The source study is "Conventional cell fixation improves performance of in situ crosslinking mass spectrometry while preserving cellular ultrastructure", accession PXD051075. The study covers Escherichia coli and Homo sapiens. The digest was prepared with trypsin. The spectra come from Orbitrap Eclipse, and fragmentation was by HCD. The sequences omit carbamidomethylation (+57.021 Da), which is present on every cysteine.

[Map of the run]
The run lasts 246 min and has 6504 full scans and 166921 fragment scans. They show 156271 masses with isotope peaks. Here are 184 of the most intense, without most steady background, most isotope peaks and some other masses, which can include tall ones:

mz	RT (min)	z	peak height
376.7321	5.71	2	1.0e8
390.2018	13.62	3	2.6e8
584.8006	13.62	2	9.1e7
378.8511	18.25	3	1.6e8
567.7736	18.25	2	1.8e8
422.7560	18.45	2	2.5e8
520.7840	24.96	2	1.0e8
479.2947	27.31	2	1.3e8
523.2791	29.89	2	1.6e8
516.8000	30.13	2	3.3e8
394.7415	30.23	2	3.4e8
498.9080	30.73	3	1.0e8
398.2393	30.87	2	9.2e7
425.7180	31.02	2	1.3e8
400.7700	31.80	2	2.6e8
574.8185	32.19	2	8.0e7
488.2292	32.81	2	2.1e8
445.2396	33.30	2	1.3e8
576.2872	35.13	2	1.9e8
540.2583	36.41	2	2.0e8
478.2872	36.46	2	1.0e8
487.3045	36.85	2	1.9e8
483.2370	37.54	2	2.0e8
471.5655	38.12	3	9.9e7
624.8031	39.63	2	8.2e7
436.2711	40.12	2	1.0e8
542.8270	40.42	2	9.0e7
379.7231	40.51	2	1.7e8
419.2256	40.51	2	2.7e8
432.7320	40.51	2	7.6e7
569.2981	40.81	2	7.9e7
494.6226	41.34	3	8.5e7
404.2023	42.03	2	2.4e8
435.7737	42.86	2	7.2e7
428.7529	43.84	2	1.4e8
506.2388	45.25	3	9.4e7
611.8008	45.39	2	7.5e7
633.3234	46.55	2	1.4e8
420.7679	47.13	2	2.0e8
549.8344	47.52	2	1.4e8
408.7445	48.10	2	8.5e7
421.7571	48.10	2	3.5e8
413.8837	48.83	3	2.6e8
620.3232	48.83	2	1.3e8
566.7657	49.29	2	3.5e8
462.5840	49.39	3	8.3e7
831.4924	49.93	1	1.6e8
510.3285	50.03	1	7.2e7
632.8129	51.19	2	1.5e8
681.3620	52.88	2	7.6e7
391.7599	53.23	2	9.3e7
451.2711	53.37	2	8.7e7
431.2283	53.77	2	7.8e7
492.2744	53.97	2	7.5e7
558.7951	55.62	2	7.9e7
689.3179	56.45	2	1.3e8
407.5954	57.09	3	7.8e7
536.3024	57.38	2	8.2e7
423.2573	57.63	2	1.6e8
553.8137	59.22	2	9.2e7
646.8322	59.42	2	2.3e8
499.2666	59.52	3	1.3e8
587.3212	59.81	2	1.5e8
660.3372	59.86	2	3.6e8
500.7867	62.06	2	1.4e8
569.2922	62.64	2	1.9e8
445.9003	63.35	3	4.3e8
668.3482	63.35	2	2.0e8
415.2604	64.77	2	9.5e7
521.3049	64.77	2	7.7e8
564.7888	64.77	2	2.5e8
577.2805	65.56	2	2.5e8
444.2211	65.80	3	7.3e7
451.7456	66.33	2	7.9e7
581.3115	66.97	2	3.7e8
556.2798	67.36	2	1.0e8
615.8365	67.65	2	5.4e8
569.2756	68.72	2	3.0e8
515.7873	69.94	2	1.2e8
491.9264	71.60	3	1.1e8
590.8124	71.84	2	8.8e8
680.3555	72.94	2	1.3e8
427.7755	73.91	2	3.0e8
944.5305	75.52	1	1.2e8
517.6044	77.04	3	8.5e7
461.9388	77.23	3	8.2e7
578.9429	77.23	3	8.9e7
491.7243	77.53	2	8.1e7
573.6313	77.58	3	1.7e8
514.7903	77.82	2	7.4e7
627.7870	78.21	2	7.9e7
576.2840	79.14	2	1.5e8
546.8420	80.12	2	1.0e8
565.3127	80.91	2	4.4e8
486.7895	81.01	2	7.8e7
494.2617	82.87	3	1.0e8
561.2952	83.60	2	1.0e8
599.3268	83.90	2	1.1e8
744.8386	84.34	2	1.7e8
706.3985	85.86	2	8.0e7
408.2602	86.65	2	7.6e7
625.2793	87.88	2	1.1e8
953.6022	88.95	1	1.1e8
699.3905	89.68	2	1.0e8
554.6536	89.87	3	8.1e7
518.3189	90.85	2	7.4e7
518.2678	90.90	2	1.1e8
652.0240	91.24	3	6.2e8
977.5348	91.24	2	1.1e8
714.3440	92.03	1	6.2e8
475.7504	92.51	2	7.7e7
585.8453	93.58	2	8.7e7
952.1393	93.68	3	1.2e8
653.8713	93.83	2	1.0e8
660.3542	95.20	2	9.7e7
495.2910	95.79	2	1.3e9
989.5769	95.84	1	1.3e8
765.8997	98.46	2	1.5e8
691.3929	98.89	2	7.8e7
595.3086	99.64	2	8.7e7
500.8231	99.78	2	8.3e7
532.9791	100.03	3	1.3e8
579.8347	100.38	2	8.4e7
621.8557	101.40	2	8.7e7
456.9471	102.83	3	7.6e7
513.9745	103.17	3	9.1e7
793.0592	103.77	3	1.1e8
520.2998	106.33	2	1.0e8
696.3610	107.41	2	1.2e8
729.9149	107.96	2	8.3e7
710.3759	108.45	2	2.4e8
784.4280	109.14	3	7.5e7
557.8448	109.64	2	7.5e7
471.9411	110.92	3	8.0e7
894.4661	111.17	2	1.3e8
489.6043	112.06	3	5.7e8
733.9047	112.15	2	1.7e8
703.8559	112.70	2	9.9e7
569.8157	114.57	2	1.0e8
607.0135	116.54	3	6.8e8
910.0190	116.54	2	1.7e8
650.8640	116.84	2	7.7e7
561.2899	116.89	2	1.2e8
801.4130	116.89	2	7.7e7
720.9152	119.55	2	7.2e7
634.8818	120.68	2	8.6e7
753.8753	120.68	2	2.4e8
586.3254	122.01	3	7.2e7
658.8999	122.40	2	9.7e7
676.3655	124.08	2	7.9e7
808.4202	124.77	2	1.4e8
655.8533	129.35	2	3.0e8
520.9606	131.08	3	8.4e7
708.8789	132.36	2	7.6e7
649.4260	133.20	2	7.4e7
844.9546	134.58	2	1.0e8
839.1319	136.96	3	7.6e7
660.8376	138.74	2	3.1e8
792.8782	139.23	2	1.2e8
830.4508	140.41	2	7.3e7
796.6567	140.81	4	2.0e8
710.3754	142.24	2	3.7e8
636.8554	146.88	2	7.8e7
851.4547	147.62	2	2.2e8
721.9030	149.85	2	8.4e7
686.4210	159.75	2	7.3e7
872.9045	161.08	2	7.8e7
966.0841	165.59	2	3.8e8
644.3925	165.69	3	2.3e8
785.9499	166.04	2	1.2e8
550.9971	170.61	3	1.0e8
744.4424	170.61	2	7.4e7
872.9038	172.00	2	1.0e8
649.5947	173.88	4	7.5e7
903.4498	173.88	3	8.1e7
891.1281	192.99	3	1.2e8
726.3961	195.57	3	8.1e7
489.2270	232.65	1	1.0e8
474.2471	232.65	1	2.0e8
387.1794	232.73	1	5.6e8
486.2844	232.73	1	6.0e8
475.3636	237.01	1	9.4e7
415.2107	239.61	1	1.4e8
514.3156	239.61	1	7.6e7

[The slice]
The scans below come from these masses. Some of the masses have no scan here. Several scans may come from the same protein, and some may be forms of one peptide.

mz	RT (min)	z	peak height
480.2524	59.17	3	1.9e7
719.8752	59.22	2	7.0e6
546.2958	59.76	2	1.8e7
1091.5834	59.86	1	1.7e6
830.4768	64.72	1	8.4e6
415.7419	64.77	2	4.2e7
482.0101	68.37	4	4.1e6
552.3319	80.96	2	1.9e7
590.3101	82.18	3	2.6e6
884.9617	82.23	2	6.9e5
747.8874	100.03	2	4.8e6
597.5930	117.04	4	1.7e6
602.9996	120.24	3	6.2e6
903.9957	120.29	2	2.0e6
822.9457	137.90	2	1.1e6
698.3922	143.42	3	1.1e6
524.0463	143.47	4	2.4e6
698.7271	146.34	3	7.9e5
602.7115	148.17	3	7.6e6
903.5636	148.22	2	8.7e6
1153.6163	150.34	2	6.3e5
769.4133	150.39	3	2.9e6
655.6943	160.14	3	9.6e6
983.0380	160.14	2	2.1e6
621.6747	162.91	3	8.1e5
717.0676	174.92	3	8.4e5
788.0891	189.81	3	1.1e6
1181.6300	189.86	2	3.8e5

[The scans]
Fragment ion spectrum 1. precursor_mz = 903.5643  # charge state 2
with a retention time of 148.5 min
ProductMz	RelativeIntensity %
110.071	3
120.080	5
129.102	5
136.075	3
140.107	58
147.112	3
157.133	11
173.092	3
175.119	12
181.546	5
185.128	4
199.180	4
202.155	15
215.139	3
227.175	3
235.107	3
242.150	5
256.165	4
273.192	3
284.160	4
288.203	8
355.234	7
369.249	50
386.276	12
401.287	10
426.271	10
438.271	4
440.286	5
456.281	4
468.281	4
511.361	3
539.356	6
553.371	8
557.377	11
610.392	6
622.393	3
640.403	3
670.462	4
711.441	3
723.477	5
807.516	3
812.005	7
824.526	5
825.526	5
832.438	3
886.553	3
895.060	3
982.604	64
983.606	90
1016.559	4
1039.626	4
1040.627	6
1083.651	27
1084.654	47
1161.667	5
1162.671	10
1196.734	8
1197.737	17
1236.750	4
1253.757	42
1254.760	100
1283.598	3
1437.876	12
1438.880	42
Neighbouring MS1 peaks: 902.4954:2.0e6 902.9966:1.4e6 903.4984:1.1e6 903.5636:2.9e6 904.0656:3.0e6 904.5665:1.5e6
Top hit: LAK(prop)K(prop)GLTPSQIGVILR (90%)
Assigned peaks:
* 157.133 = a_2
* 175.119 = y_1
* 185.128 = b_2
* 288.203 = y_2
* 355.234 = internal K(prop)GL
* 369.249 = b_3
* 401.287 = y_3
* 426.271 = internal K(prop)K(prop)G
* 440.286 = internal AK(prop)K(prop)
* 456.281 = internal K(prop)GLT
* 539.356 = internal K(prop)K(prop)GL
* 553.371 = b_4
* 557.377 = y_5
* 610.392 = b_5
* 670.462 = y_6
* 723.477 = b_6
* 824.526 = b_7
* 825.526 = b_7 iso1
* 982.604 = y_9
* 1083.651 = y_10
* 1196.734 = y_11
* 1253.757 = y_12
* 1437.876 = y_13

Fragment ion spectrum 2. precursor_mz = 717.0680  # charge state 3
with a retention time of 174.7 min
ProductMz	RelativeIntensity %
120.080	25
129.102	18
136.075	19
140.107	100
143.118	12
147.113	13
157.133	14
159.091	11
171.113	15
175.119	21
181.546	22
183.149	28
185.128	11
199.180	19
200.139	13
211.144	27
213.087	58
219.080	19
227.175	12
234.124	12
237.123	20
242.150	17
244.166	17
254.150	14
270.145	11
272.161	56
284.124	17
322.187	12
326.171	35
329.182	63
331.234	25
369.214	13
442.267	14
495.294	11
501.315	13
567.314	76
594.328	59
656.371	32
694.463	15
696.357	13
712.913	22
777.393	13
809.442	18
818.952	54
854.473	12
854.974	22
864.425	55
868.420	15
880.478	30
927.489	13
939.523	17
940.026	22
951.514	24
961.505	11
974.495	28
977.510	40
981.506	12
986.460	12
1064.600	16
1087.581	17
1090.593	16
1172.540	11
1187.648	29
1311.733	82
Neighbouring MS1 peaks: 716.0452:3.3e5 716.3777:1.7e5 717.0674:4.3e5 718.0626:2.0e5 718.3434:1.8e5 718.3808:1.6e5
Top hit: SK(prop)GLAPDLPEDLYHLIK(prop)K (90%)
Assigned peaks:
* 129.102 = y_1-H2O
* 136.075 = Imm-Y
* 147.113 = y_1
* 242.150 = internal GLA
* 244.166 = a_2
* 254.150 = b_2-H2O
* 272.161 = b_2
* 284.124 = internal APD
* 326.171 = internal PDL
* 329.182 = b_3
* 331.234 = y_2
* 442.267 = b_4
* 495.294 = b_5-H2O
* 656.371 = y_10^2
* 694.463 = y_5
* 712.913 = y_11^2
* 818.952 = y_13^2
* 854.473 = y_14^2
* 854.974 = y_14^2 iso1
* 939.523 = y_16^2
* 940.026 = y_16^2 iso1
* 1311.733 = y_10

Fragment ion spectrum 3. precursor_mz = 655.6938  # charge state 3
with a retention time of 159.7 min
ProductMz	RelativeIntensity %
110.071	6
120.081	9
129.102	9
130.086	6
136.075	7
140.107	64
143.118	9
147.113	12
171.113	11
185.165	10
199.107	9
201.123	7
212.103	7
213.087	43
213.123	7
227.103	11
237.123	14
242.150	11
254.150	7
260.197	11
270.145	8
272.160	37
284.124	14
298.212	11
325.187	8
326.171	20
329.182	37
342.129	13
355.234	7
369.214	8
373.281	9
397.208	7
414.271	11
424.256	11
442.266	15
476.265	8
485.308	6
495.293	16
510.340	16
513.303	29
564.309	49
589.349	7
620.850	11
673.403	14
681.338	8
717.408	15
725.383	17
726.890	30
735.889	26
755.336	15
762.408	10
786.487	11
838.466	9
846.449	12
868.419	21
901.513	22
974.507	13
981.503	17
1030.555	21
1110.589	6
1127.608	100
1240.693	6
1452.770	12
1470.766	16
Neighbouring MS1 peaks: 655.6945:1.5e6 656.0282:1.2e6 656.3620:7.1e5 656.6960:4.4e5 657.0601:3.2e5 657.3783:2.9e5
Against scan 2, the neutral mass is about 184.12 Da lighter. Recurring here: that scan's b_2, b_3, b_4 and y_1. Shifted by that mass, divided by the ion's charge: scan 2's y_5 to 510.340 (y_4 here), y_10 to 1127.608 (y_9 here), y_10^2 to 564.309 (y_9^2 here), y_11^2 to 620.850 (y_10^2 here), y_13^2 to 726.890 (y_12^2 here).
Top hit: SK(prop)GLAPDLPEDLYHLIK (90%)
Assigned peaks:
* 110.071 = Imm-H
* 129.102 = y_1-H2O
* 130.086 = y_1-NH3
* 136.075 = Imm-Y
* 143.118 = internal GL-CO
* 147.113 = y_1
* 171.113 = internal GL
* 199.107 = internal PE-CO
* 213.087 = internal PD
* 213.123 = b_4-NH3^2
* 227.103 = internal PE
* 242.150 = internal K(prop)G
* 254.150 = b_2-H2O
* 260.197 = y_2
* 272.160 = b_2
* 284.124 = internal APD
* 326.171 = internal PDL
* 329.182 = b_3
* 342.129 = internal PED
* 355.234 = internal K(prop)GL
* 373.281 = y_3
* 397.208 = internal LAPD
* 414.271 = a_4
* 424.256 = b_4-H2O
* 442.266 = b_4
* 485.308 = a_5
* 495.293 = b_5-H2O
* 510.340 = y_4
* 513.303 = b_5
* 564.309 = y_9^2
* 620.850 = y_10^2
* 673.403 = y_5
* 725.383 = b_7
* 726.890 = y_12^2
* 755.336 = internal PEDLYH
* 762.408 = y_13^2
* 786.487 = y_6
* 838.466 = b_8
* 901.513 = y_7
* 1030.555 = y_8
* 1110.589 = y_9-NH3
* 1127.608 = y_9
* 1240.693 = y_10
* 1452.770 = y_12

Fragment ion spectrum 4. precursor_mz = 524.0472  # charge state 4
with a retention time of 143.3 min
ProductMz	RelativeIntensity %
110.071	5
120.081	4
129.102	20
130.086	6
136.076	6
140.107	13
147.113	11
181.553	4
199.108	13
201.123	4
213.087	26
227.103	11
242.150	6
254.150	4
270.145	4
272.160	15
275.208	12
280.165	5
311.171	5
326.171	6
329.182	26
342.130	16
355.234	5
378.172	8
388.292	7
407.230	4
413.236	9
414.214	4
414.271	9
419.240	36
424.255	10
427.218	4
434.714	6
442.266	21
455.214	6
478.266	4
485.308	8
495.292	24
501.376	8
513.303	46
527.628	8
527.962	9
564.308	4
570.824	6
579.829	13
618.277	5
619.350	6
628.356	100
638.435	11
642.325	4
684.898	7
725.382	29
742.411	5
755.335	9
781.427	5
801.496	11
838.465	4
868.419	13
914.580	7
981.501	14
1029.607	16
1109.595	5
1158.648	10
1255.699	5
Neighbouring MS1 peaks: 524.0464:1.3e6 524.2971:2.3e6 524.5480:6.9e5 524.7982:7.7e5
Compared with scan 2, the neutral mass is about 56.02 Da lighter. The peaks in common include scan 2's b_2, b_3, b_4 and y_1. Moved by the same mass, divided by the ion's charge: that scan's y_2 to 275.208, y_5 to 638.435, y_10 to 1255.699, y_10^2 to 628.356, y_11^2 to 684.898.
Top hit: SK(prop)GLAPDLPEDLYHLIKK (80%)
Assigned peaks:
* 110.071 = Imm-H
* 129.102 = y_1-H2O
* 130.086 = y_1-NH3
* 136.076 = Imm-Y
* 147.113 = y_1
* 199.108 = internal PE-CO
* 213.087 = internal PD
* 227.103 = internal PE
* 242.150 = internal K(prop)G
* 254.150 = b_2-H2O
* 272.160 = b_2
* 275.208 = y_2
* 311.171 = b_3-H2O
* 326.171 = internal PDL
* 329.182 = b_3
* 342.130 = internal PED
* 355.234 = internal K(prop)GL
* 388.292 = y_3
* 414.214 = internal LYH
* 414.271 = a_4
* 419.240 = y_10^3
* 424.255 = b_4-H2O
* 442.266 = b_4
* 455.214 = internal DLPE
* 485.308 = a_5
* 495.292 = b_5-H2O
* 501.376 = y_4
* 513.303 = b_5
* 527.628 = y_13^3
* 527.962 = y_13^3 iso1
* 570.824 = y_9-H2O^2
* 579.829 = y_9^2
* 618.277 = internal PEDLY
* 619.350 = y_10-H2O^2
* 628.356 = y_10^2
* 638.435 = y_5
* 684.898 = y_11^2
* 725.382 = b_7
* 742.411 = y_12^2
* 755.335 = internal PEDLYH
* 801.496 = y_6
* 838.465 = b_8
* 914.580 = y_7
* 1029.607 = y_8
* 1158.648 = y_9
* 1255.699 = y_10

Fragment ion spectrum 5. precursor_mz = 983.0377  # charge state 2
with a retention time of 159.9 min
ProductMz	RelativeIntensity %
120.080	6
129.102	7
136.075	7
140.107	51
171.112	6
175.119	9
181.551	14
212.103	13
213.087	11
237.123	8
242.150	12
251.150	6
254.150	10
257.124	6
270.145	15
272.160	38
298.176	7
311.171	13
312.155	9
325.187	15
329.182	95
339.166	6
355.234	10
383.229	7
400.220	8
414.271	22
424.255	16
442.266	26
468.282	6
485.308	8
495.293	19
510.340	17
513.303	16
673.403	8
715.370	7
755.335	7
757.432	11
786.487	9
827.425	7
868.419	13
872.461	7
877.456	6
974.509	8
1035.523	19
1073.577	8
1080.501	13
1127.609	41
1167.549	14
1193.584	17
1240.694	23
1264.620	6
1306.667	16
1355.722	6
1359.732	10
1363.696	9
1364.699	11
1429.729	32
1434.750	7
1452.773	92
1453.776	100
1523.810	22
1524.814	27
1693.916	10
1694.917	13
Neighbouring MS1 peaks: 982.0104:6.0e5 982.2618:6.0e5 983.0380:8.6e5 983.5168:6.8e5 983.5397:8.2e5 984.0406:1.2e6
Same neutral mass as scan 3, at another charge and at about the same time. Recurring here: that scan's b_4, b_5, y_4, y_5, y_6, y_9, y_10 and y_12.
Top hit: SK(prop)GLAPDLPEDLYHLIK (90%)
Assigned peaks:
* 129.102 = y_1-H2O
* 136.075 = Imm-Y
* 171.112 = internal GL
* 213.087 = internal PD
* 242.150 = internal K(prop)G
* 251.150 = internal HL
* 254.150 = b_2-H2O
* 272.160 = b_2
* 311.171 = b_3-H2O
* 312.155 = b_3-NH3
* 329.182 = b_3
* 355.234 = internal K(prop)GL
* 414.271 = a_4
* 424.255 = b_4-H2O
* 442.266 = b_4
* 485.308 = a_5
* 495.293 = b_5-H2O
* 510.340 = y_4
* 513.303 = b_5
* 673.403 = y_5
* 755.335 = internal PEDLYH
* 786.487 = y_6
* 1127.609 = y_9
* 1240.694 = y_10
* 1355.722 = y_11
* 1434.750 = y_12-H2O
* 1452.773 = y_12
* 1453.776 = y_12 iso1
* 1523.810 = y_13
* 1524.814 = y_13 iso1
* 1693.916 = y_15
* 1694.917 = y_15 iso1

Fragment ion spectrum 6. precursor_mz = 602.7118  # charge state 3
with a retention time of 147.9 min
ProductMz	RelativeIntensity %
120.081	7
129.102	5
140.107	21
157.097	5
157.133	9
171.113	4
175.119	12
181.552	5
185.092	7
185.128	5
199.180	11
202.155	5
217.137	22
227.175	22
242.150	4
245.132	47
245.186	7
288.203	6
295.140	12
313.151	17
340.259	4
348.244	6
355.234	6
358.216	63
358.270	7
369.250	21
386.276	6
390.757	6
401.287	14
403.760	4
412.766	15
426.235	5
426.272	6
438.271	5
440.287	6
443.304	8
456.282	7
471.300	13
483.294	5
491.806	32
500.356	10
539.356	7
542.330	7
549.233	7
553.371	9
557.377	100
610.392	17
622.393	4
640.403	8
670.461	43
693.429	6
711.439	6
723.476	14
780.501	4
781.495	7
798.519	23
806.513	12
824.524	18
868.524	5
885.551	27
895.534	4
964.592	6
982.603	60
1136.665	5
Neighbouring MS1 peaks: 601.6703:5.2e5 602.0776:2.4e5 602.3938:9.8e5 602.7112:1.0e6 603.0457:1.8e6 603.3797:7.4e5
Same neutral mass as scan 1, in a different charge state. Shared peaks include that scan's b_6, b_7, y_1, y_2, y_3, y_5, y_6 and y_9.
Top hit: LAK(prop)K(prop)GLTPSQIGVILR (85%)
Assigned peaks:
* 129.102 = internal GV-CO
* 157.097 = internal GV
* 157.133 = a_2
* 171.113 = internal GL
* 175.119 = y_1
* 185.092 = internal PS
* 185.128 = b_2
* 199.180 = internal IL-CO
* 227.175 = internal IL
* 242.150 = internal K(prop)G
* 288.203 = y_2
* 295.140 = internal PSQ-H2O
* 313.151 = internal PSQ
* 355.234 = internal K(prop)GL
* 369.250 = b_3
* 401.287 = y_3
* 403.760 = b_7-H2O^2
* 412.766 = b_7^2
* 426.235 = internal PSQI
* 426.272 = internal K(prop)K(prop)G
* 440.287 = internal AK(prop)K(prop)
* 456.282 = internal K(prop)GLT
* 483.294 = y_9-NH3^2
* 491.806 = y_9^2
* 500.356 = y_4
* 539.356 = internal K(prop)K(prop)GL
* 542.330 = y_10^2
* 553.371 = b_4
* 557.377 = y_5
* 610.392 = b_5
* 670.461 = y_6
* 723.476 = b_6
* 781.495 = y_7-NH3
* 798.519 = y_7
* 806.513 = b_7-H2O
* 824.524 = b_7
* 868.524 = y_8-NH3
* 885.551 = y_8
* 964.592 = y_9-H2O
* 982.603 = y_9
* 1136.665 = b_10

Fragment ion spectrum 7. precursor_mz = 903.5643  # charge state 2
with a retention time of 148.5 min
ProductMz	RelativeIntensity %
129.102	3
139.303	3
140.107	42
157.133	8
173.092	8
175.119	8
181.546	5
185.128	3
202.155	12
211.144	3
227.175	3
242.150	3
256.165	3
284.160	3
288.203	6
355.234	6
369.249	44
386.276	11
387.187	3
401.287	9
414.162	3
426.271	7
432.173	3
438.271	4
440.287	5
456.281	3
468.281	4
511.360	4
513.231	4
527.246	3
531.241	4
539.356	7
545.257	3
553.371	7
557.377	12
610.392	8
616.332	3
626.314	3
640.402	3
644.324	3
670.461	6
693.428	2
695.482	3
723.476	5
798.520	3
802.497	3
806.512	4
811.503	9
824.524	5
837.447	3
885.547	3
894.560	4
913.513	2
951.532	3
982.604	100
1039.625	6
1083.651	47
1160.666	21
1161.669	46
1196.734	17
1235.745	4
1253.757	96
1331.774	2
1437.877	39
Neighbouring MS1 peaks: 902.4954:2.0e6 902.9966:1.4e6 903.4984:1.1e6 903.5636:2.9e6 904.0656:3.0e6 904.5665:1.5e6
Same precursor as scan 1 and at about the same time. The peaks in common include that scan's y_3, y_5, y_6, y_9, y_10, y_11, y_12 and y_13.
Top hit: LAK(prop)K(prop)GLTPSQIGVILR (90%)
Assigned peaks:
* 157.133 = a_2
* 175.119 = y_1
* 185.128 = b_2
* 227.175 = internal IL
* 242.150 = internal K(prop)G
* 256.165 = internal AK(prop)
* 288.203 = y_2
* 355.234 = internal K(prop)GL
* 369.249 = b_3
* 401.287 = y_3
* 426.271 = internal K(prop)K(prop)G
* 440.287 = internal AK(prop)K(prop)
* 456.281 = internal K(prop)GLT
* 539.356 = internal K(prop)K(prop)GL
* 553.371 = b_4
* 557.377 = y_5
* 610.392 = b_5
* 670.461 = y_6
* 695.482 = a_6
* 723.476 = b_6
* 798.520 = y_7
* 802.497 = y_14-H2O^2
* 806.512 = b_7-H2O
* 811.503 = y_14^2
* 824.524 = b_7
* 885.547 = y_8
* 894.560 = p-H2O^2
* 982.604 = y_9
* 1083.651 = y_10
* 1196.734 = y_11
* 1235.745 = y_12-H2O
* 1253.757 = y_12
* 1437.877 = y_13

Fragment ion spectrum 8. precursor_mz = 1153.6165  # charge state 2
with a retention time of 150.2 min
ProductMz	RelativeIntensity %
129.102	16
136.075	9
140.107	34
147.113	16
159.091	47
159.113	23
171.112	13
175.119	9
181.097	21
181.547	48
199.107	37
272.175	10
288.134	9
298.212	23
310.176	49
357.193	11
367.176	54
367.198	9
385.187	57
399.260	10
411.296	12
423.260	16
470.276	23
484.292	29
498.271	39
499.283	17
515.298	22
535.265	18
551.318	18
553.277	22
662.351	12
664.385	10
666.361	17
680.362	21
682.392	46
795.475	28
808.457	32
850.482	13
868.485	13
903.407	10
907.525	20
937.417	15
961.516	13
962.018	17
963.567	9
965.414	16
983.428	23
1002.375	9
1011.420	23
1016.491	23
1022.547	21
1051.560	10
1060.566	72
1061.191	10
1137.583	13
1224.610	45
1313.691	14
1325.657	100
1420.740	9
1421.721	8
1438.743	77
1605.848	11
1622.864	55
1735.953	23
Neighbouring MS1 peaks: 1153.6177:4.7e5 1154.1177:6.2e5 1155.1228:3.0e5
Top hit: SVPTWLK(prop)LTSDDVKEQIYK (90%)
Assigned peaks:
* 129.102 = y_1-H2O
* 136.075 = Imm-Y
* 147.113 = y_1
* 159.091 = Imm-W
* 159.113 = a_2
* 171.112 = internal PT-CO
* 181.097 = internal PT-H2O
* 199.107 = internal PT
* 288.134 = internal TW
* 298.212 = internal LK(prop)
* 310.176 = y_2
* 367.176 = internal PTW-H2O
* 367.198 = b_4-H2O
* 385.187 = internal PTW
* 399.260 = internal K(prop)LT
* 411.296 = internal LK(prop)L
* 423.260 = y_3
* 484.292 = internal WLK(prop)
* 498.271 = internal PTWL
* 551.318 = y_4
* 553.277 = b_5-H2O
* 662.351 = y_5-H2O
* 666.361 = b_6-H2O
* 680.362 = y_5
* 682.392 = internal PTWLK(prop)
* 795.475 = internal PTWLK(prop)L
* 808.457 = y_6
* 850.482 = b_7-H2O
* 868.485 = b_7
* 907.525 = y_7
* 961.516 = y_15^2
* 962.018 = y_15^2 iso1
* 963.567 = b_8-H2O
* 1022.547 = y_8
* 1051.560 = y_17-H2O^2
* 1060.566 = y_17^2
* 1137.583 = y_9
* 1224.610 = y_10
* 1325.657 = y_11
* 1420.740 = y_12-H2O
* 1421.721 = y_12-NH3
* 1438.743 = y_12
* 1605.848 = y_13-NH3
* 1622.864 = y_13
* 1735.953 = y_14

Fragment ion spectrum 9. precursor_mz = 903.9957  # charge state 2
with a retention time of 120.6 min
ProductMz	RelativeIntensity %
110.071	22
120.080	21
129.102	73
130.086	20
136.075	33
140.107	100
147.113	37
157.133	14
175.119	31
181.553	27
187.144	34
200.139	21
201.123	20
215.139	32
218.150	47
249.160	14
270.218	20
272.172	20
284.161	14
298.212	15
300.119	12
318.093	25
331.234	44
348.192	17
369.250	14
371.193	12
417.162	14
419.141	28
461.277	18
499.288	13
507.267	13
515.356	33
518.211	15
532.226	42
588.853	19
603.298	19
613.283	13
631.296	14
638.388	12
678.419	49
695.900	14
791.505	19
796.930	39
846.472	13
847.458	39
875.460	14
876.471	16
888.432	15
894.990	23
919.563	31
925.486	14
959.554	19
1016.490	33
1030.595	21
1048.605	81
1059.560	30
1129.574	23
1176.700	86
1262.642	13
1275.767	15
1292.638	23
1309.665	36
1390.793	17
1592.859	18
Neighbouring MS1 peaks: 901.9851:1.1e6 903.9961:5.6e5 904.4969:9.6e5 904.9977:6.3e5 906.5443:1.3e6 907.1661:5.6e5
Top hit: LTSDDVKEQIYK(prop)LAK (90%)
Assigned peaks:
* 129.102 = y_1-H2O
* 130.086 = y_1-NH3
* 136.075 = Imm-Y
* 147.113 = y_1
* 187.144 = a_2
* 200.139 = y_2-H2O
* 201.123 = y_2-NH3
* 215.139 = b_2
* 218.150 = y_2
* 270.218 = internal K(prop)L-CO
* 284.161 = b_3-H2O
* 298.212 = internal K(prop)L
* 318.093 = internal SDD
* 331.234 = y_3
* 348.192 = internal YK(prop)
* 369.250 = internal K(prop)LA
* 371.193 = b_7-H2O^2
* 417.162 = internal SDDV
* 419.141 = internal TSDD
* 461.277 = internal IYK(prop)
* 499.288 = internal KEQI
* 515.356 = y_4
* 532.226 = b_5
* 588.853 = y_9^2
* 603.298 = a_6
* 613.283 = b_6-H2O
* 631.296 = b_6
* 638.388 = y_10^2
* 678.419 = y_5
* 695.900 = y_11^2
* 791.505 = y_6
* 796.930 = y_13^2
* 847.458 = y_14^2
* 888.432 = b_8
* 894.990 = p-H2O^2
* 919.563 = y_7
* 1016.490 = b_9
* 1030.595 = y_8-H2O
* 1048.605 = y_8
* 1129.574 = b_10
* 1176.700 = y_9
* 1275.767 = y_10
* 1292.638 = b_11
* 1390.793 = y_11
* 1592.859 = y_13

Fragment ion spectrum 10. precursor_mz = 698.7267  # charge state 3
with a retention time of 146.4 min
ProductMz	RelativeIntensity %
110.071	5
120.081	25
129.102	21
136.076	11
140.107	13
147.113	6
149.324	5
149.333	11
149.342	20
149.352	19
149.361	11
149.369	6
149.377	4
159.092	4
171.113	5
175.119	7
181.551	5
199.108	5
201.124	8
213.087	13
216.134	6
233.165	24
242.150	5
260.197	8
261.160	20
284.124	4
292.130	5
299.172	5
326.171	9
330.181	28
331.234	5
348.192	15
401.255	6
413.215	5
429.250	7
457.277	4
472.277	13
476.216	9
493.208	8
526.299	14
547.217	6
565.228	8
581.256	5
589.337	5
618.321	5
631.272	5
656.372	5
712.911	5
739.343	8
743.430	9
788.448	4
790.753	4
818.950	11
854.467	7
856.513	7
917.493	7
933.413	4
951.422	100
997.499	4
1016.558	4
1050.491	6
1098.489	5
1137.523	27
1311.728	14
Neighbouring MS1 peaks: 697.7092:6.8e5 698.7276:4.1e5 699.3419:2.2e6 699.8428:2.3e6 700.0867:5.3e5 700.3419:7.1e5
Top hit: SKGLAPDLPEDLYHLIK(prop)K at M+1 (40%)
Assigned peaks:
* 110.071 = Imm-H
* 129.102 = y_1-H2O
* 136.076 = Imm-Y
* 147.113 = y_1
* 199.108 = b_2-NH3
* 216.134 = b_2
* 331.234 = y_2
* 457.277 = b_5
* 656.372 = y_10^2
* 712.911 = y_11^2
* 818.950 = y_13^2
* 854.467 = y_14^2
* 1311.728 = y_10

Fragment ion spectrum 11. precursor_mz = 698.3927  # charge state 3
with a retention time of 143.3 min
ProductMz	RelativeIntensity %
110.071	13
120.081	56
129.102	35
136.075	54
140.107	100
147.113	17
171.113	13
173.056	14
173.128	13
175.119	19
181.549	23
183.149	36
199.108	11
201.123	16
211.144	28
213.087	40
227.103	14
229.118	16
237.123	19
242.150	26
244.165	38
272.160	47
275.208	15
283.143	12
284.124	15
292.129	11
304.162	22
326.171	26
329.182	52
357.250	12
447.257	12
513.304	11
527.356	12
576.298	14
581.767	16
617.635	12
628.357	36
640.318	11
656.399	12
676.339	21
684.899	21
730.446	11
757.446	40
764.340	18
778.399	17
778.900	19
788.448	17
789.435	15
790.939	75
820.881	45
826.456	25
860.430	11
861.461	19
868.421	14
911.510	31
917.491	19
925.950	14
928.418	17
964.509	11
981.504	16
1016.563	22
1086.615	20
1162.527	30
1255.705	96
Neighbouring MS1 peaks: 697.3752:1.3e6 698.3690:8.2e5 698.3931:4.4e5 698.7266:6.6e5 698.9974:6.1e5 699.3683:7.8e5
Top hit: SK(prop)GLAPDLPEDLYHLIKK (40%)
Assigned peaks:
* 110.071 = Imm-H
* 129.102 = y_1-H2O
* 136.075 = Imm-Y
* 147.113 = y_1
* 242.150 = internal GLA
* 244.165 = a_2
* 272.160 = b_2
* 275.208 = y_2
* 284.124 = internal APD
* 326.171 = internal PDL
* 329.182 = b_3
* 513.304 = b_5
* 628.357 = y_10^2
* 684.899 = y_11^2
* 790.939 = y_13^2
* 826.456 = y_14^2
* 911.510 = y_16^2
* 1255.705 = y_10

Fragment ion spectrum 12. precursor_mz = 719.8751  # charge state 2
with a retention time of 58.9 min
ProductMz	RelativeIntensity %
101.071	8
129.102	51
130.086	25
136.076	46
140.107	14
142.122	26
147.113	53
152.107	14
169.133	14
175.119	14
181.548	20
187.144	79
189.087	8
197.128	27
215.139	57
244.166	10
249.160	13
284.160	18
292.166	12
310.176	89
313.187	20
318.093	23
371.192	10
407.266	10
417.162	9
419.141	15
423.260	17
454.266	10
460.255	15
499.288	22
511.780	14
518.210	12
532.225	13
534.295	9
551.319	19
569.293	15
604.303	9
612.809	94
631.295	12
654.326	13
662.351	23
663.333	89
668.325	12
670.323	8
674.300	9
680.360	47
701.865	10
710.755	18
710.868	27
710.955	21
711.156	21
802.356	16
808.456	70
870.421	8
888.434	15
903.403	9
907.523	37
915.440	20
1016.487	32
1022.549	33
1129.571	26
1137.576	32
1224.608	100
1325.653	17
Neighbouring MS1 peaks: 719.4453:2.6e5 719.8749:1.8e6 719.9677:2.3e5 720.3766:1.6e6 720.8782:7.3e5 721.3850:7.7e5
Relative to scan 9, the neutral mass is about 368.24 Da lighter. Shared peaks include that scan's b_2, b_5, b_6, b_8, b_9, b_10 and y_1. Shifted by that mass: that scan's y_5 to 310.176 (y_2 here), y_6 to 423.260 (y_3 here), y_7 to 551.319 (y_4 here), y_8 to 680.360 (y_5 here), y_9 to 808.456 (y_6 here).
Top hit: LTSDDVKEQIYK (99%)
Assigned peaks:
* 101.071 = Imm-Q
* 129.102 = y_1-H2O
* 130.086 = y_1-NH3
* 136.076 = Imm-Y
* 147.113 = y_1
* 187.144 = a_2
* 189.087 = internal TS
* 197.128 = b_2-H2O
* 215.139 = b_2
* 284.160 = b_3-H2O
* 292.166 = y_2-H2O
* 310.176 = y_2
* 318.093 = internal SDD
* 371.192 = b_7-H2O^2
* 417.162 = internal SDDV
* 419.141 = internal TSDD
* 423.260 = y_3
* 454.266 = y_7^2
* 499.288 = internal KEQI
* 511.780 = y_8^2
* 532.225 = b_5
* 534.295 = y_4-NH3
* 551.319 = y_4
* 569.293 = y_9^2
* 612.809 = y_10^2
* 631.295 = b_6
* 654.326 = y_11-H2O^2
* 662.351 = y_5-H2O
* 663.333 = y_11^2
* 680.360 = y_5
* 710.868 = p-H2O^2
* 808.456 = y_6
* 870.421 = b_8-H2O
* 888.434 = b_8
* 907.523 = y_7
* 1016.487 = b_9
* 1022.549 = y_8
* 1129.571 = b_10
* 1137.576 = y_9
* 1224.608 = y_10
* 1325.653 = y_11

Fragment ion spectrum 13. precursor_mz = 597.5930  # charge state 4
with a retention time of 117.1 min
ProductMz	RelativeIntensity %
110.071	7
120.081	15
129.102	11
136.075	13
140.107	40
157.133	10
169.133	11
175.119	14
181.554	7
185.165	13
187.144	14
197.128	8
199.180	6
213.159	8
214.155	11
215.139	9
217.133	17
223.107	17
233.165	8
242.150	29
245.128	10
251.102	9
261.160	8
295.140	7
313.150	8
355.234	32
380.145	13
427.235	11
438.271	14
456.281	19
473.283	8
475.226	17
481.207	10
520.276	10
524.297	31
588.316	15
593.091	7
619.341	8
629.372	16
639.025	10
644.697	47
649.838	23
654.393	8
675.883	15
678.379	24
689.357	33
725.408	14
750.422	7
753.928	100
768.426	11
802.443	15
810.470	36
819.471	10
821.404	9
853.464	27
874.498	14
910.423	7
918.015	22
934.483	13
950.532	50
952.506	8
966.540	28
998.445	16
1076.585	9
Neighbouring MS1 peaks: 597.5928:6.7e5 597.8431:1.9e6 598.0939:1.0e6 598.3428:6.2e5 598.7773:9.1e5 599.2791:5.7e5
Top hit: K(prop)GLTPSQIGVILRDSHGVAQVR (85%)
Assigned peaks:
* 110.071 = Imm-H
* 157.133 = a_1
* 175.119 = y_1
* 185.165 = internal VI-CO
* 187.144 = internal LT-CO
* 197.128 = internal LT-H2O
* 213.159 = internal VI
* 214.155 = a_2
* 215.139 = internal LT
* 242.150 = b_2
* 295.140 = internal PSQ-H2O
* 313.150 = internal PSQ
* 355.234 = b_3
* 427.235 = y_8^2
* 438.271 = b_4-H2O
* 456.281 = b_4
* 473.283 = y_4
* 593.091 = p-H2O^4
* 619.341 = y_11^2
* 629.372 = y_6
* 639.025 = b_18^3
* 644.697 = y_18^3
* 675.883 = y_12^2
* 678.379 = y_19^3
* 753.928 = y_14^2
* 768.426 = b_7
* 810.470 = y_15^2
* 853.464 = y_8
* 874.498 = y_16^2
* 918.015 = y_17^2
* 966.540 = y_18^2

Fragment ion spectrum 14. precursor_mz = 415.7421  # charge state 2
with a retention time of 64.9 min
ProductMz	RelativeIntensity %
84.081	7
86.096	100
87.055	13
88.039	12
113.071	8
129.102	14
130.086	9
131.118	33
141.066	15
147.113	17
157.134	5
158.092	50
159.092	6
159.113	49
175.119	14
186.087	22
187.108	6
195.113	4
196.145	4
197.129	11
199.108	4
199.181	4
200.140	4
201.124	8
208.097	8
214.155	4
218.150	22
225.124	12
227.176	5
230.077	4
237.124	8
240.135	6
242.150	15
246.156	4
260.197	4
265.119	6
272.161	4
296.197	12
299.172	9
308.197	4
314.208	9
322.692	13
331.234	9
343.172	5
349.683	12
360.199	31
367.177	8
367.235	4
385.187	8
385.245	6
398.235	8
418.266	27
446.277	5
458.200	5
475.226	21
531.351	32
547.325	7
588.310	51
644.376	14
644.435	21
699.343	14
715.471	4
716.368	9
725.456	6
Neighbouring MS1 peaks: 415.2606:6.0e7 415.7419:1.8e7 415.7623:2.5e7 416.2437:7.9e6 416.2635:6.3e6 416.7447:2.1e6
Compared with scan 8, the neutral mass is about 1475.75 Da lighter. Shared peaks include scan 8's y_1. Moved by the same mass, divided by the ion's charge: scan 8's y_14 to 260.197 (y_2 here), y_17^2 to 322.692 (y_5^2 here).
Top hit: SVPTWLK (99%)
Assigned peaks:
* 84.081 = Imm-K-NH3
* 86.096 = Imm-L/I
* 129.102 = y_1-H2O
* 130.086 = y_1-NH3
* 147.113 = y_1
* 159.092 = Imm-W
* 159.113 = a_2
* 187.108 = b_2
* 260.197 = y_2
* 322.692 = y_5^2
* 367.177 = internal PTW-H2O
* 385.187 = internal PTW
* 446.277 = y_3
* 547.325 = y_4
* 644.376 = y_5
Looks chimeric with: NALLSLAK, charge 2, m/z 415.26; its peaks: b_2 186.087, y_2 218.150, b_3 299.172, y_3 331.234, y_4 418.266, y_5 531.351, y_6 644.435, y_7 715.471

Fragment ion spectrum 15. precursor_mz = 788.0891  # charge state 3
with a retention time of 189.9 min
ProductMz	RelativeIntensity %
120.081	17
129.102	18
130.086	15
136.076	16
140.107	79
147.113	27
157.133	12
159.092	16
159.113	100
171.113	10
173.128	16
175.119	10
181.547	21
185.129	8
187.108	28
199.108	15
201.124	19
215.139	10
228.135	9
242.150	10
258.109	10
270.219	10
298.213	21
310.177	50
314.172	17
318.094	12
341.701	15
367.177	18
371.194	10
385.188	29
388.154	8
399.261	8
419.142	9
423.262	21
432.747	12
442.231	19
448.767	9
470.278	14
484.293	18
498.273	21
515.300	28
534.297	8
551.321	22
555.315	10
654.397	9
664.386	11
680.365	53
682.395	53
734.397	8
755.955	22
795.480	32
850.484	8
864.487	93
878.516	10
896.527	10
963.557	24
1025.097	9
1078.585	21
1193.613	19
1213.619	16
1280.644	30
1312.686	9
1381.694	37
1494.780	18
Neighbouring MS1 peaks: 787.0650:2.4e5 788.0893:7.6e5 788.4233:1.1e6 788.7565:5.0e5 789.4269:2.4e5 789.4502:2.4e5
Against scan 8, this peptide measures about 56.03 Da heavier. Recurring here: scan 8's y_1, y_2, y_3, y_4 and y_5. Moved by the same mass: that scan's y_6 to 864.487, y_7 to 963.557, y_8 to 1078.585, y_9 to 1193.613, y_10 to 1280.644.
Top hit: SVPTWLK(prop)LTSDDVK(prop)EQIYK (90%)
Assigned peaks:
* 129.102 = y_1-H2O
* 130.086 = y_1-NH3
* 136.076 = Imm-Y
* 147.113 = y_1
* 159.092 = Imm-W
* 159.113 = a_2
* 171.113 = internal PT-CO
* 187.108 = b_2
* 199.108 = internal PT
* 215.139 = internal LT
* 242.150 = internal QI
* 258.109 = internal EQ
* 270.219 = internal LK(prop)-CO
* 298.213 = internal LK(prop)
* 310.177 = y_2
* 314.172 = internal K(prop)E
* 318.094 = internal SDD
* 367.177 = internal PTW-H2O
* 371.194 = internal EQI
* 385.188 = internal PTW
* 399.261 = internal K(prop)LT
* 419.142 = internal TSDD
* 423.262 = y_3
* 432.747 = y_6^2
* 442.231 = internal K(prop)EQ
* 484.293 = internal WLK(prop)
* 498.273 = internal PTWL
* 534.297 = y_4-NH3
* 551.321 = y_4
* 555.315 = internal K(prop)EQI
* 680.365 = y_5
* 682.395 = internal PTWLK(prop)
* 795.480 = internal PTWLK(prop)L
* 850.484 = b_7-H2O
* 864.487 = y_6
* 963.557 = y_7
* 1078.585 = y_8
* 1193.613 = y_9
* 1280.644 = y_10
* 1381.694 = y_11
* 1494.780 = y_12

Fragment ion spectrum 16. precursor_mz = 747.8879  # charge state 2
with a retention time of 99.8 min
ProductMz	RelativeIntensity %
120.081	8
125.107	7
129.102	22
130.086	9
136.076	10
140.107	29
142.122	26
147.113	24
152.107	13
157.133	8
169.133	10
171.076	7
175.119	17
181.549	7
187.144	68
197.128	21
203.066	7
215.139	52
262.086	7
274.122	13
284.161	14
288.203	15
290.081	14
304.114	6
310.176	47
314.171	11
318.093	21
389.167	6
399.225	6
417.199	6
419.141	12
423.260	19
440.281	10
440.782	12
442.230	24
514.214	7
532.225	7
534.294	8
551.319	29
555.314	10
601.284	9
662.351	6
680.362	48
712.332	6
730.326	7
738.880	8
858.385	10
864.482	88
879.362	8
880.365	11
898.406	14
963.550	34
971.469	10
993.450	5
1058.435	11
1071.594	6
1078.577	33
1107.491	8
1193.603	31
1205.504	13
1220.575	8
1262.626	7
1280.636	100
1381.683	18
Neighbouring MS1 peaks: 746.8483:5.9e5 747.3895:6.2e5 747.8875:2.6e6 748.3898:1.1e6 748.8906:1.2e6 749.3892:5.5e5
Against scan 12, this peptide measures about 56.03 Da heavier. The peaks in common include scan 12's b_2, b_5, y_1, y_2, y_3, y_4 and y_5. Shifted by that mass: that scan's y_6 to 864.482, y_7 to 963.550, y_8 to 1078.577, y_9 to 1193.603, y_10 to 1280.636.
Top hit: LTSDDVK(prop)EQIYK (90%)
Assigned peaks:
* 129.102 = y_1-H2O
* 130.086 = y_1-NH3
* 136.076 = Imm-Y
* 147.113 = y_1
* 187.144 = a_2
* 197.128 = b_2-H2O
* 203.066 = internal SD
* 215.139 = b_2
* 284.161 = b_3-H2O
* 304.114 = internal TSD
* 310.176 = y_2
* 314.171 = internal K(prop)E
* 318.093 = internal SDD
* 399.225 = internal DVK(prop)
* 417.199 = b_4
* 419.141 = internal TSDD
* 423.260 = y_3
* 442.230 = internal K(prop)EQ
* 514.214 = b_5-H2O
* 532.225 = b_5
* 534.294 = y_4-NH3
* 551.319 = y_4
* 555.314 = internal K(prop)EQI
* 662.351 = y_5-H2O
* 680.362 = y_5
* 738.880 = p-H2O^2
* 864.482 = y_6
* 963.550 = y_7
* 1078.577 = y_8
* 1193.603 = y_9
* 1262.626 = y_10-H2O
* 1280.636 = y_10
* 1381.683 = y_11

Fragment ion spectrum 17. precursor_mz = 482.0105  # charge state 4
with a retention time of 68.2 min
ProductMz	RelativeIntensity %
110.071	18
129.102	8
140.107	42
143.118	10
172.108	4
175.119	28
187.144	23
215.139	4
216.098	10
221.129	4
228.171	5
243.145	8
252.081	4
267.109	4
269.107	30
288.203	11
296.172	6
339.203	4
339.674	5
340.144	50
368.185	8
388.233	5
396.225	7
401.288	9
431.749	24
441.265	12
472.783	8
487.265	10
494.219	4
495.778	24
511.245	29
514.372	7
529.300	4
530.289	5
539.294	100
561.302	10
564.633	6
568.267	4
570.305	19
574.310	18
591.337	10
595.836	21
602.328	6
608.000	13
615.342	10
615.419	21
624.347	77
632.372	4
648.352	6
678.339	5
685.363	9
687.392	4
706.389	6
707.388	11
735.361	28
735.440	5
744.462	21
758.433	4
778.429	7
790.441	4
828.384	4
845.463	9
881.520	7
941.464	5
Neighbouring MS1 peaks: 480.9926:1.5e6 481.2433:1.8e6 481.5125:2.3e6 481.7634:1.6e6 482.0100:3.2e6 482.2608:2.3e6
Top hit: MHAPGK(prop)GLSQSALPYRR (90%)
Assigned peaks:
* 110.071 = Imm-H
* 175.119 = y_1
* 216.098 = internal SQ
* 269.107 = b_2
* 296.172 = y_4^2
* 339.203 = internal PGK(prop)
* 339.674 = b_6^2
* 340.144 = b_3
* 368.185 = b_7^2
* 388.233 = y_6^2
* 396.225 = internal PGK(prop)G
* 431.749 = y_7^2
* 487.265 = y_8-NH3^2
* 494.219 = b_5
* 495.778 = y_8^2
* 529.300 = y_14^3
* 530.289 = y_9-H2O^2
* 539.294 = y_9^2
* 574.310 = y_4-NH3
* 591.337 = y_4
* 595.836 = y_10^2
* 615.342 = y_11-H2O^2
* 624.347 = y_11^2
* 678.339 = b_6
* 687.392 = y_5-NH3
* 735.361 = b_7
* 758.433 = y_6-NH3
* 845.463 = y_7-NH3

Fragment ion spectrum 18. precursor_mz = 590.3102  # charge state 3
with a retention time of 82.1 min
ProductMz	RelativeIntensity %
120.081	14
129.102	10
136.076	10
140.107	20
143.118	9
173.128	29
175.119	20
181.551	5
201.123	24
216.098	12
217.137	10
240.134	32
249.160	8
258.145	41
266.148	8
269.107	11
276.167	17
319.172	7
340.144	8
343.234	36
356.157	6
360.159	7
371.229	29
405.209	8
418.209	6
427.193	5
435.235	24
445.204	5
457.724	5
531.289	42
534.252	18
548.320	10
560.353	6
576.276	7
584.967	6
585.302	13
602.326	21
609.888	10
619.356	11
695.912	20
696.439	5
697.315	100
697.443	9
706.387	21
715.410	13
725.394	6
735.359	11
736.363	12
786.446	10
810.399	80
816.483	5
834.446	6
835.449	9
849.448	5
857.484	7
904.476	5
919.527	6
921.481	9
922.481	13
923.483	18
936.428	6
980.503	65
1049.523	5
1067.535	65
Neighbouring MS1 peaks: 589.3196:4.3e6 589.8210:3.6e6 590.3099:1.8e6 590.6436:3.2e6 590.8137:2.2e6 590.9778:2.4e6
Relative to scan 17, this peptide measures about 156.10 Da lighter. The peaks in common include that scan's b_2, b_3, b_7 and y_1. Shifted by that mass: that scan's y_4 to 435.235 (y_3 here).
Top hit: MHAPGK(prop)GLSQSALPYR (85%)
Assigned peaks:
* 136.076 = Imm-Y
* 175.119 = y_1
* 240.134 = internal GLS-H2O
* 258.145 = internal GLS
* 266.148 = y_4-NH3^2
* 269.107 = b_2
* 340.144 = b_3
* 418.209 = y_3-NH3
* 435.235 = y_3
* 531.289 = y_4-NH3
* 548.320 = y_4
* 602.326 = y_5-NH3
* 619.356 = y_5
* 706.387 = y_6
* 735.359 = b_7
* 834.446 = y_7
* 921.481 = y_8

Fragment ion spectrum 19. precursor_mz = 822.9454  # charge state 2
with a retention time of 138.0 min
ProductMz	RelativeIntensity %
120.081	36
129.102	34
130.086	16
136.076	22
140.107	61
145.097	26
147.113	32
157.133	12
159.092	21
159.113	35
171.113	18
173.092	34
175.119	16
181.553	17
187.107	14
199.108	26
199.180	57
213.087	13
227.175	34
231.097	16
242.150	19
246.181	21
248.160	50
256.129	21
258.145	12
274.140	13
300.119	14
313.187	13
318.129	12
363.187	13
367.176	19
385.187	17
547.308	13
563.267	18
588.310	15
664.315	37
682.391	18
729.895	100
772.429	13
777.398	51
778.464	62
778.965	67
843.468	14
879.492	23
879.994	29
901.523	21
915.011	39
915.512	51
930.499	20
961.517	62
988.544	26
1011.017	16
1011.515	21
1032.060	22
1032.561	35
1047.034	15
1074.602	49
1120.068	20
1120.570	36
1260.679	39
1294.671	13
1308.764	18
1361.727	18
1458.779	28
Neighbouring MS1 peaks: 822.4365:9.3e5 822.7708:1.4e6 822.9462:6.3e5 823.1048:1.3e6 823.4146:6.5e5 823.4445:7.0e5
Relative to scan 8, the neutral mass is about 661.34 Da lighter. Shared peaks include that scan's y_1. Moved by the same mass: that scan's y_7 to 246.181 (y_2 here), y_10 to 563.267 (y_5 here), y_11 to 664.315 (y_6 here), y_12 to 777.398 (y_7 here), y_13 to 961.517 (y_8 here).
Top hit: SVPTWLK(prop)LTSDDVK (90%)
Assigned peaks:
* 129.102 = y_1-H2O
* 130.086 = y_1-NH3
* 147.113 = y_1
* 159.092 = Imm-W
* 159.113 = a_2
* 187.107 = b_2
* 246.181 = y_2
* 367.176 = internal PTW-H2O
* 385.187 = internal PTW
* 563.267 = y_5
* 664.315 = y_6
* 682.391 = internal PTWLK(prop)
* 729.895 = y_12^2
* 777.398 = y_7
* 961.517 = y_8
* 1074.602 = y_9
* 1260.679 = y_10
* 1361.727 = y_11
* 1458.779 = y_12

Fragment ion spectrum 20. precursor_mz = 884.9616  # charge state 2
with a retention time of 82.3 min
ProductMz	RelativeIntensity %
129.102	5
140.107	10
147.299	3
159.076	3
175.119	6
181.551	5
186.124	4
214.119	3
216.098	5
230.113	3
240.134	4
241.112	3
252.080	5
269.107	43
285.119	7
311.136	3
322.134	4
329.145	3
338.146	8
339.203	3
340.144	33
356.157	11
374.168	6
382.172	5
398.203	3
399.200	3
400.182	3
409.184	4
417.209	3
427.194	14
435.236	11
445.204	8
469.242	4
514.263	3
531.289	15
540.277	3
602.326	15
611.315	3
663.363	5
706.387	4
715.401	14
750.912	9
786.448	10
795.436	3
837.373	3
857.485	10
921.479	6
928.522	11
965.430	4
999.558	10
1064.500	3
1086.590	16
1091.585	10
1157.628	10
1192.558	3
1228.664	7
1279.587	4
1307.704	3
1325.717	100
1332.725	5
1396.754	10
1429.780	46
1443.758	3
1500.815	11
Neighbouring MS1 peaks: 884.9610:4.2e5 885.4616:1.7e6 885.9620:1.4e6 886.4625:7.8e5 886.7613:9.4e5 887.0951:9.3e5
Same neutral mass as scan 18, in a different charge state and at about the same time. The peaks in common include that scan's b_2, b_3, y_1, y_3, y_6 and y_8.
Top hit: MHAPGK(prop)GLSQSALPYR (75%)
Assigned peaks:
* 159.076 = internal SA
* 175.119 = y_1
* 216.098 = internal SQ
* 241.112 = a_2
* 269.107 = b_2
* 322.134 = b_3-H2O
* 339.203 = internal PGK(prop)
* 340.144 = b_3
* 374.168 = internal SQSA
* 435.236 = y_3
* 531.289 = y_4-NH3
* 602.326 = y_5-NH3
* 706.387 = y_6
* 715.401 = y_13^2
* 750.912 = y_14^2
* 921.479 = y_8
* 1091.585 = y_10
* 1332.725 = y_12
* 1429.780 = y_13
* 1500.815 = y_14

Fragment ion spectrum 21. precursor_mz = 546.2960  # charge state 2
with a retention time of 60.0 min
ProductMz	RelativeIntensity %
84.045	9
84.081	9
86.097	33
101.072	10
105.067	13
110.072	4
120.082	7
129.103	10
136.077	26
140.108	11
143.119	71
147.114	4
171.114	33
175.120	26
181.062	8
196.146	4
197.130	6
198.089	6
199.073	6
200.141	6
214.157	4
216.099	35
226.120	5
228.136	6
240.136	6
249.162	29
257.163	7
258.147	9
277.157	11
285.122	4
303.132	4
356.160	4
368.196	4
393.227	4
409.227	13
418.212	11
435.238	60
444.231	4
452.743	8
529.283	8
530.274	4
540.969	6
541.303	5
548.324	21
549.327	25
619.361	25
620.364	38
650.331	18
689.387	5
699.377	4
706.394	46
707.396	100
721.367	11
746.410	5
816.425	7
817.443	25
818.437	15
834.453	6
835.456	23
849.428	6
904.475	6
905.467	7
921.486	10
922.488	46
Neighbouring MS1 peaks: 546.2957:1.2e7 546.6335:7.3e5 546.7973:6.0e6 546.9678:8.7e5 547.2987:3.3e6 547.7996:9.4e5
Against scan 18, this peptide measures about 677.33 Da lighter. The peaks in common include scan 18's y_1, y_3, y_4, y_5, y_6, y_7 and y_8.
Top hit: GLSQSALPYR (99%)
Assigned peaks:
* 84.045 = Imm-Q-NH3
* 86.097 = Imm-L/I
* 101.072 = Imm-Q
* 136.077 = Imm-Y
* 143.119 = a_2
* 171.114 = b_2
* 175.120 = y_1
* 240.136 = b_3-H2O
* 258.147 = b_3
* 285.122 = internal SQS-H2O
* 303.132 = internal SQS
* 368.196 = b_4-H2O
* 418.212 = y_3-NH3
* 435.238 = y_3
* 548.324 = y_4
* 619.361 = y_5
* 706.394 = y_6
* 834.453 = y_7
* 921.486 = y_8

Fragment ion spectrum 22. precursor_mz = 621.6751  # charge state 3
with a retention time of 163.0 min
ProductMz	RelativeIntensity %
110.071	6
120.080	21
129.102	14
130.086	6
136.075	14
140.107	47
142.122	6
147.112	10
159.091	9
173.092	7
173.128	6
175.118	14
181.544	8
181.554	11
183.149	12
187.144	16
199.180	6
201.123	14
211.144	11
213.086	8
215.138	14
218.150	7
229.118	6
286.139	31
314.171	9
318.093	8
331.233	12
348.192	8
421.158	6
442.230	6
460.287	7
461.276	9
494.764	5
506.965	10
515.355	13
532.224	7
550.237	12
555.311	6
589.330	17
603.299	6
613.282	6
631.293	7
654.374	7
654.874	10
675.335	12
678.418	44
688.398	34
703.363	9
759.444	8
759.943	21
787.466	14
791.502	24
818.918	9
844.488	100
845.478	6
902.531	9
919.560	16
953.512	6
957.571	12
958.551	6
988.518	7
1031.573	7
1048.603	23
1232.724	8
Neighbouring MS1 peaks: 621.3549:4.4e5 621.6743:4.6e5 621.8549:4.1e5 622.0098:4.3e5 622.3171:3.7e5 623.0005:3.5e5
Compared with scan 9, this peptide measures about 56.03 Da heavier. Shared peaks include scan 9's y_1, y_2, y_3, y_4, y_5, y_6, y_7 and y_8. Moved by the same mass: scan 9's y_9 to 1232.724.
Top hit: LTSDDVK(prop)EQIYK(prop)LAK (90%)
Assigned peaks:
* 129.102 = y_1-H2O
* 130.086 = y_1-NH3
* 136.075 = Imm-Y
* 147.112 = y_1
* 187.144 = a_2
* 201.123 = y_2-NH3
* 215.138 = b_2
* 218.150 = y_2
* 318.093 = internal SDD
* 331.233 = y_3
* 442.230 = internal K(prop)EQ
* 460.287 = y_7^2
* 461.276 = internal IYK(prop)
* 515.355 = y_4
* 532.224 = b_5
* 555.311 = internal K(prop)EQI
* 589.330 = internal QIYK(prop)
* 603.299 = a_6
* 613.282 = b_6-H2O
* 631.293 = b_6
* 678.418 = y_5
* 791.502 = y_6
* 902.531 = y_7-NH3
* 919.560 = y_7
* 1031.573 = y_8-NH3
* 1048.603 = y_8
* 1232.724 = y_9

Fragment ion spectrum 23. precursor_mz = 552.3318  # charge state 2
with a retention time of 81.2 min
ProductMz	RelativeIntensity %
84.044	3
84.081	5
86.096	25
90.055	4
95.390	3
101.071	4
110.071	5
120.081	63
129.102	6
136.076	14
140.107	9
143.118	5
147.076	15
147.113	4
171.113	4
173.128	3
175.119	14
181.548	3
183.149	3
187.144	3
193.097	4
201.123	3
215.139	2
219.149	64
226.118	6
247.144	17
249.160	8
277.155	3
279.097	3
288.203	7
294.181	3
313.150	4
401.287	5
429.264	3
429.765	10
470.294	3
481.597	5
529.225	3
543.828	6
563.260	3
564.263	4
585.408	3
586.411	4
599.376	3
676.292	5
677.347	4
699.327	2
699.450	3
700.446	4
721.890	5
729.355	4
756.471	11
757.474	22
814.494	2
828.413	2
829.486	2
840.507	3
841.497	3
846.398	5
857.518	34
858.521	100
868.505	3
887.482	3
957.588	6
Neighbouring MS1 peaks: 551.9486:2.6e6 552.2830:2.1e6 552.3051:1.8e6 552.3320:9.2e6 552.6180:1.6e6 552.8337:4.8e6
Top hit: FVTGNK(prop)ILR (90%)
Assigned peaks:
* 86.096 = Imm-L/I
* 120.081 = Imm-F
* 173.128 = internal VT-CO
* 175.119 = y_1
* 201.123 = internal VT
* 219.149 = a_2
* 247.144 = b_2
* 288.203 = y_2
* 401.287 = y_3
* 429.264 = y_7^2
* 585.408 = y_4
* 699.450 = y_5
* 756.471 = y_6
* 857.518 = y_7

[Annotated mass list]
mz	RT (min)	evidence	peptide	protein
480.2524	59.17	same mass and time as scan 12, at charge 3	LTSDDVKEQIYK	RPS13
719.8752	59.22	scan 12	LTSDDVKEQIYK	RPS13
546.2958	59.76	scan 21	GLSQSALPYR	RPS13
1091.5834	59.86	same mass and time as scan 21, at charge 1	GLSQSALPYR	RPS13
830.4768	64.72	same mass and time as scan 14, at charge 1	SVPTWLK	RPS13
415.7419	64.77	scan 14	SVPTWLK	RPS13
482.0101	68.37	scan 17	MHAPGK(prop)GLSQSALPYRR	RPS13
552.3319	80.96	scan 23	FVTGNK(prop)ILR	RPS13
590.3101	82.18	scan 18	MHAPGK(prop)GLSQSALPYR	RPS13
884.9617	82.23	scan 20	MHAPGK(prop)GLSQSALPYR (uncertain)	RPS13, if the peptide is right
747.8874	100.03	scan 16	LTSDDVK(prop)EQIYK	RPS13
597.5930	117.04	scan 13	K(prop)GLTPSQIGVILRDSHGVAQVR	RPS13
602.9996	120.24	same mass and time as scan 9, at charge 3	LTSDDVKEQIYK(prop)LAK	RPS13
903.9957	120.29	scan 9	LTSDDVKEQIYK(prop)LAK	RPS13
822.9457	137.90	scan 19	SVPTWLK(prop)LTSDDVK	RPS13
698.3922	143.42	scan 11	SK(prop)GLAPDLPEDLYHLIKK (only a guess)	RPS13, if the peptide is right
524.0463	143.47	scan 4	SK(prop)GLAPDLPEDLYHLIKK (uncertain)	RPS13, if the peptide is right
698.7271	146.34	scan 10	SKGLAPDLPEDLYHLIK(prop)K at M+1 (only a guess)	RPS13, if the peptide is right
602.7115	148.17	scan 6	LAK(prop)K(prop)GLTPSQIGVILR	RPS13
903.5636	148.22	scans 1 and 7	LAK(prop)K(prop)GLTPSQIGVILR	RPS13
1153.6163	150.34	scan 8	SVPTWLK(prop)LTSDDVKEQIYK	RPS13
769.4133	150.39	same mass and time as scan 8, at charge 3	SVPTWLK(prop)LTSDDVKEQIYK	RPS13
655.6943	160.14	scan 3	SK(prop)GLAPDLPEDLYHLIK	RPS13
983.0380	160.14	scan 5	SK(prop)GLAPDLPEDLYHLIK	RPS13
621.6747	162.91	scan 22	LTSDDVK(prop)EQIYK(prop)LAK	RPS13
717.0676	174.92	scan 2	SK(prop)GLAPDLPEDLYHLIK(prop)K	RPS13
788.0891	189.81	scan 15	SVPTWLK(prop)LTSDDVK(prop)EQIYK	RPS13
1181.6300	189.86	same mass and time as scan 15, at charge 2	SVPTWLK(prop)LTSDDVK(prop)EQIYK	RPS13

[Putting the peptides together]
- Scans 1, 2, 3, 5, 6, 7, 8, 9, 12, 13, 14, 15, 16, 17, 18, 19, 21, 22 and 23: 13 peptides of Small ribosomal subunit protein uS15 (RPS13, P62277). These scans cover residues 4-73 and 77-94 of its 151 residues. Scans 4, 10, 11 and 20 may belong here too.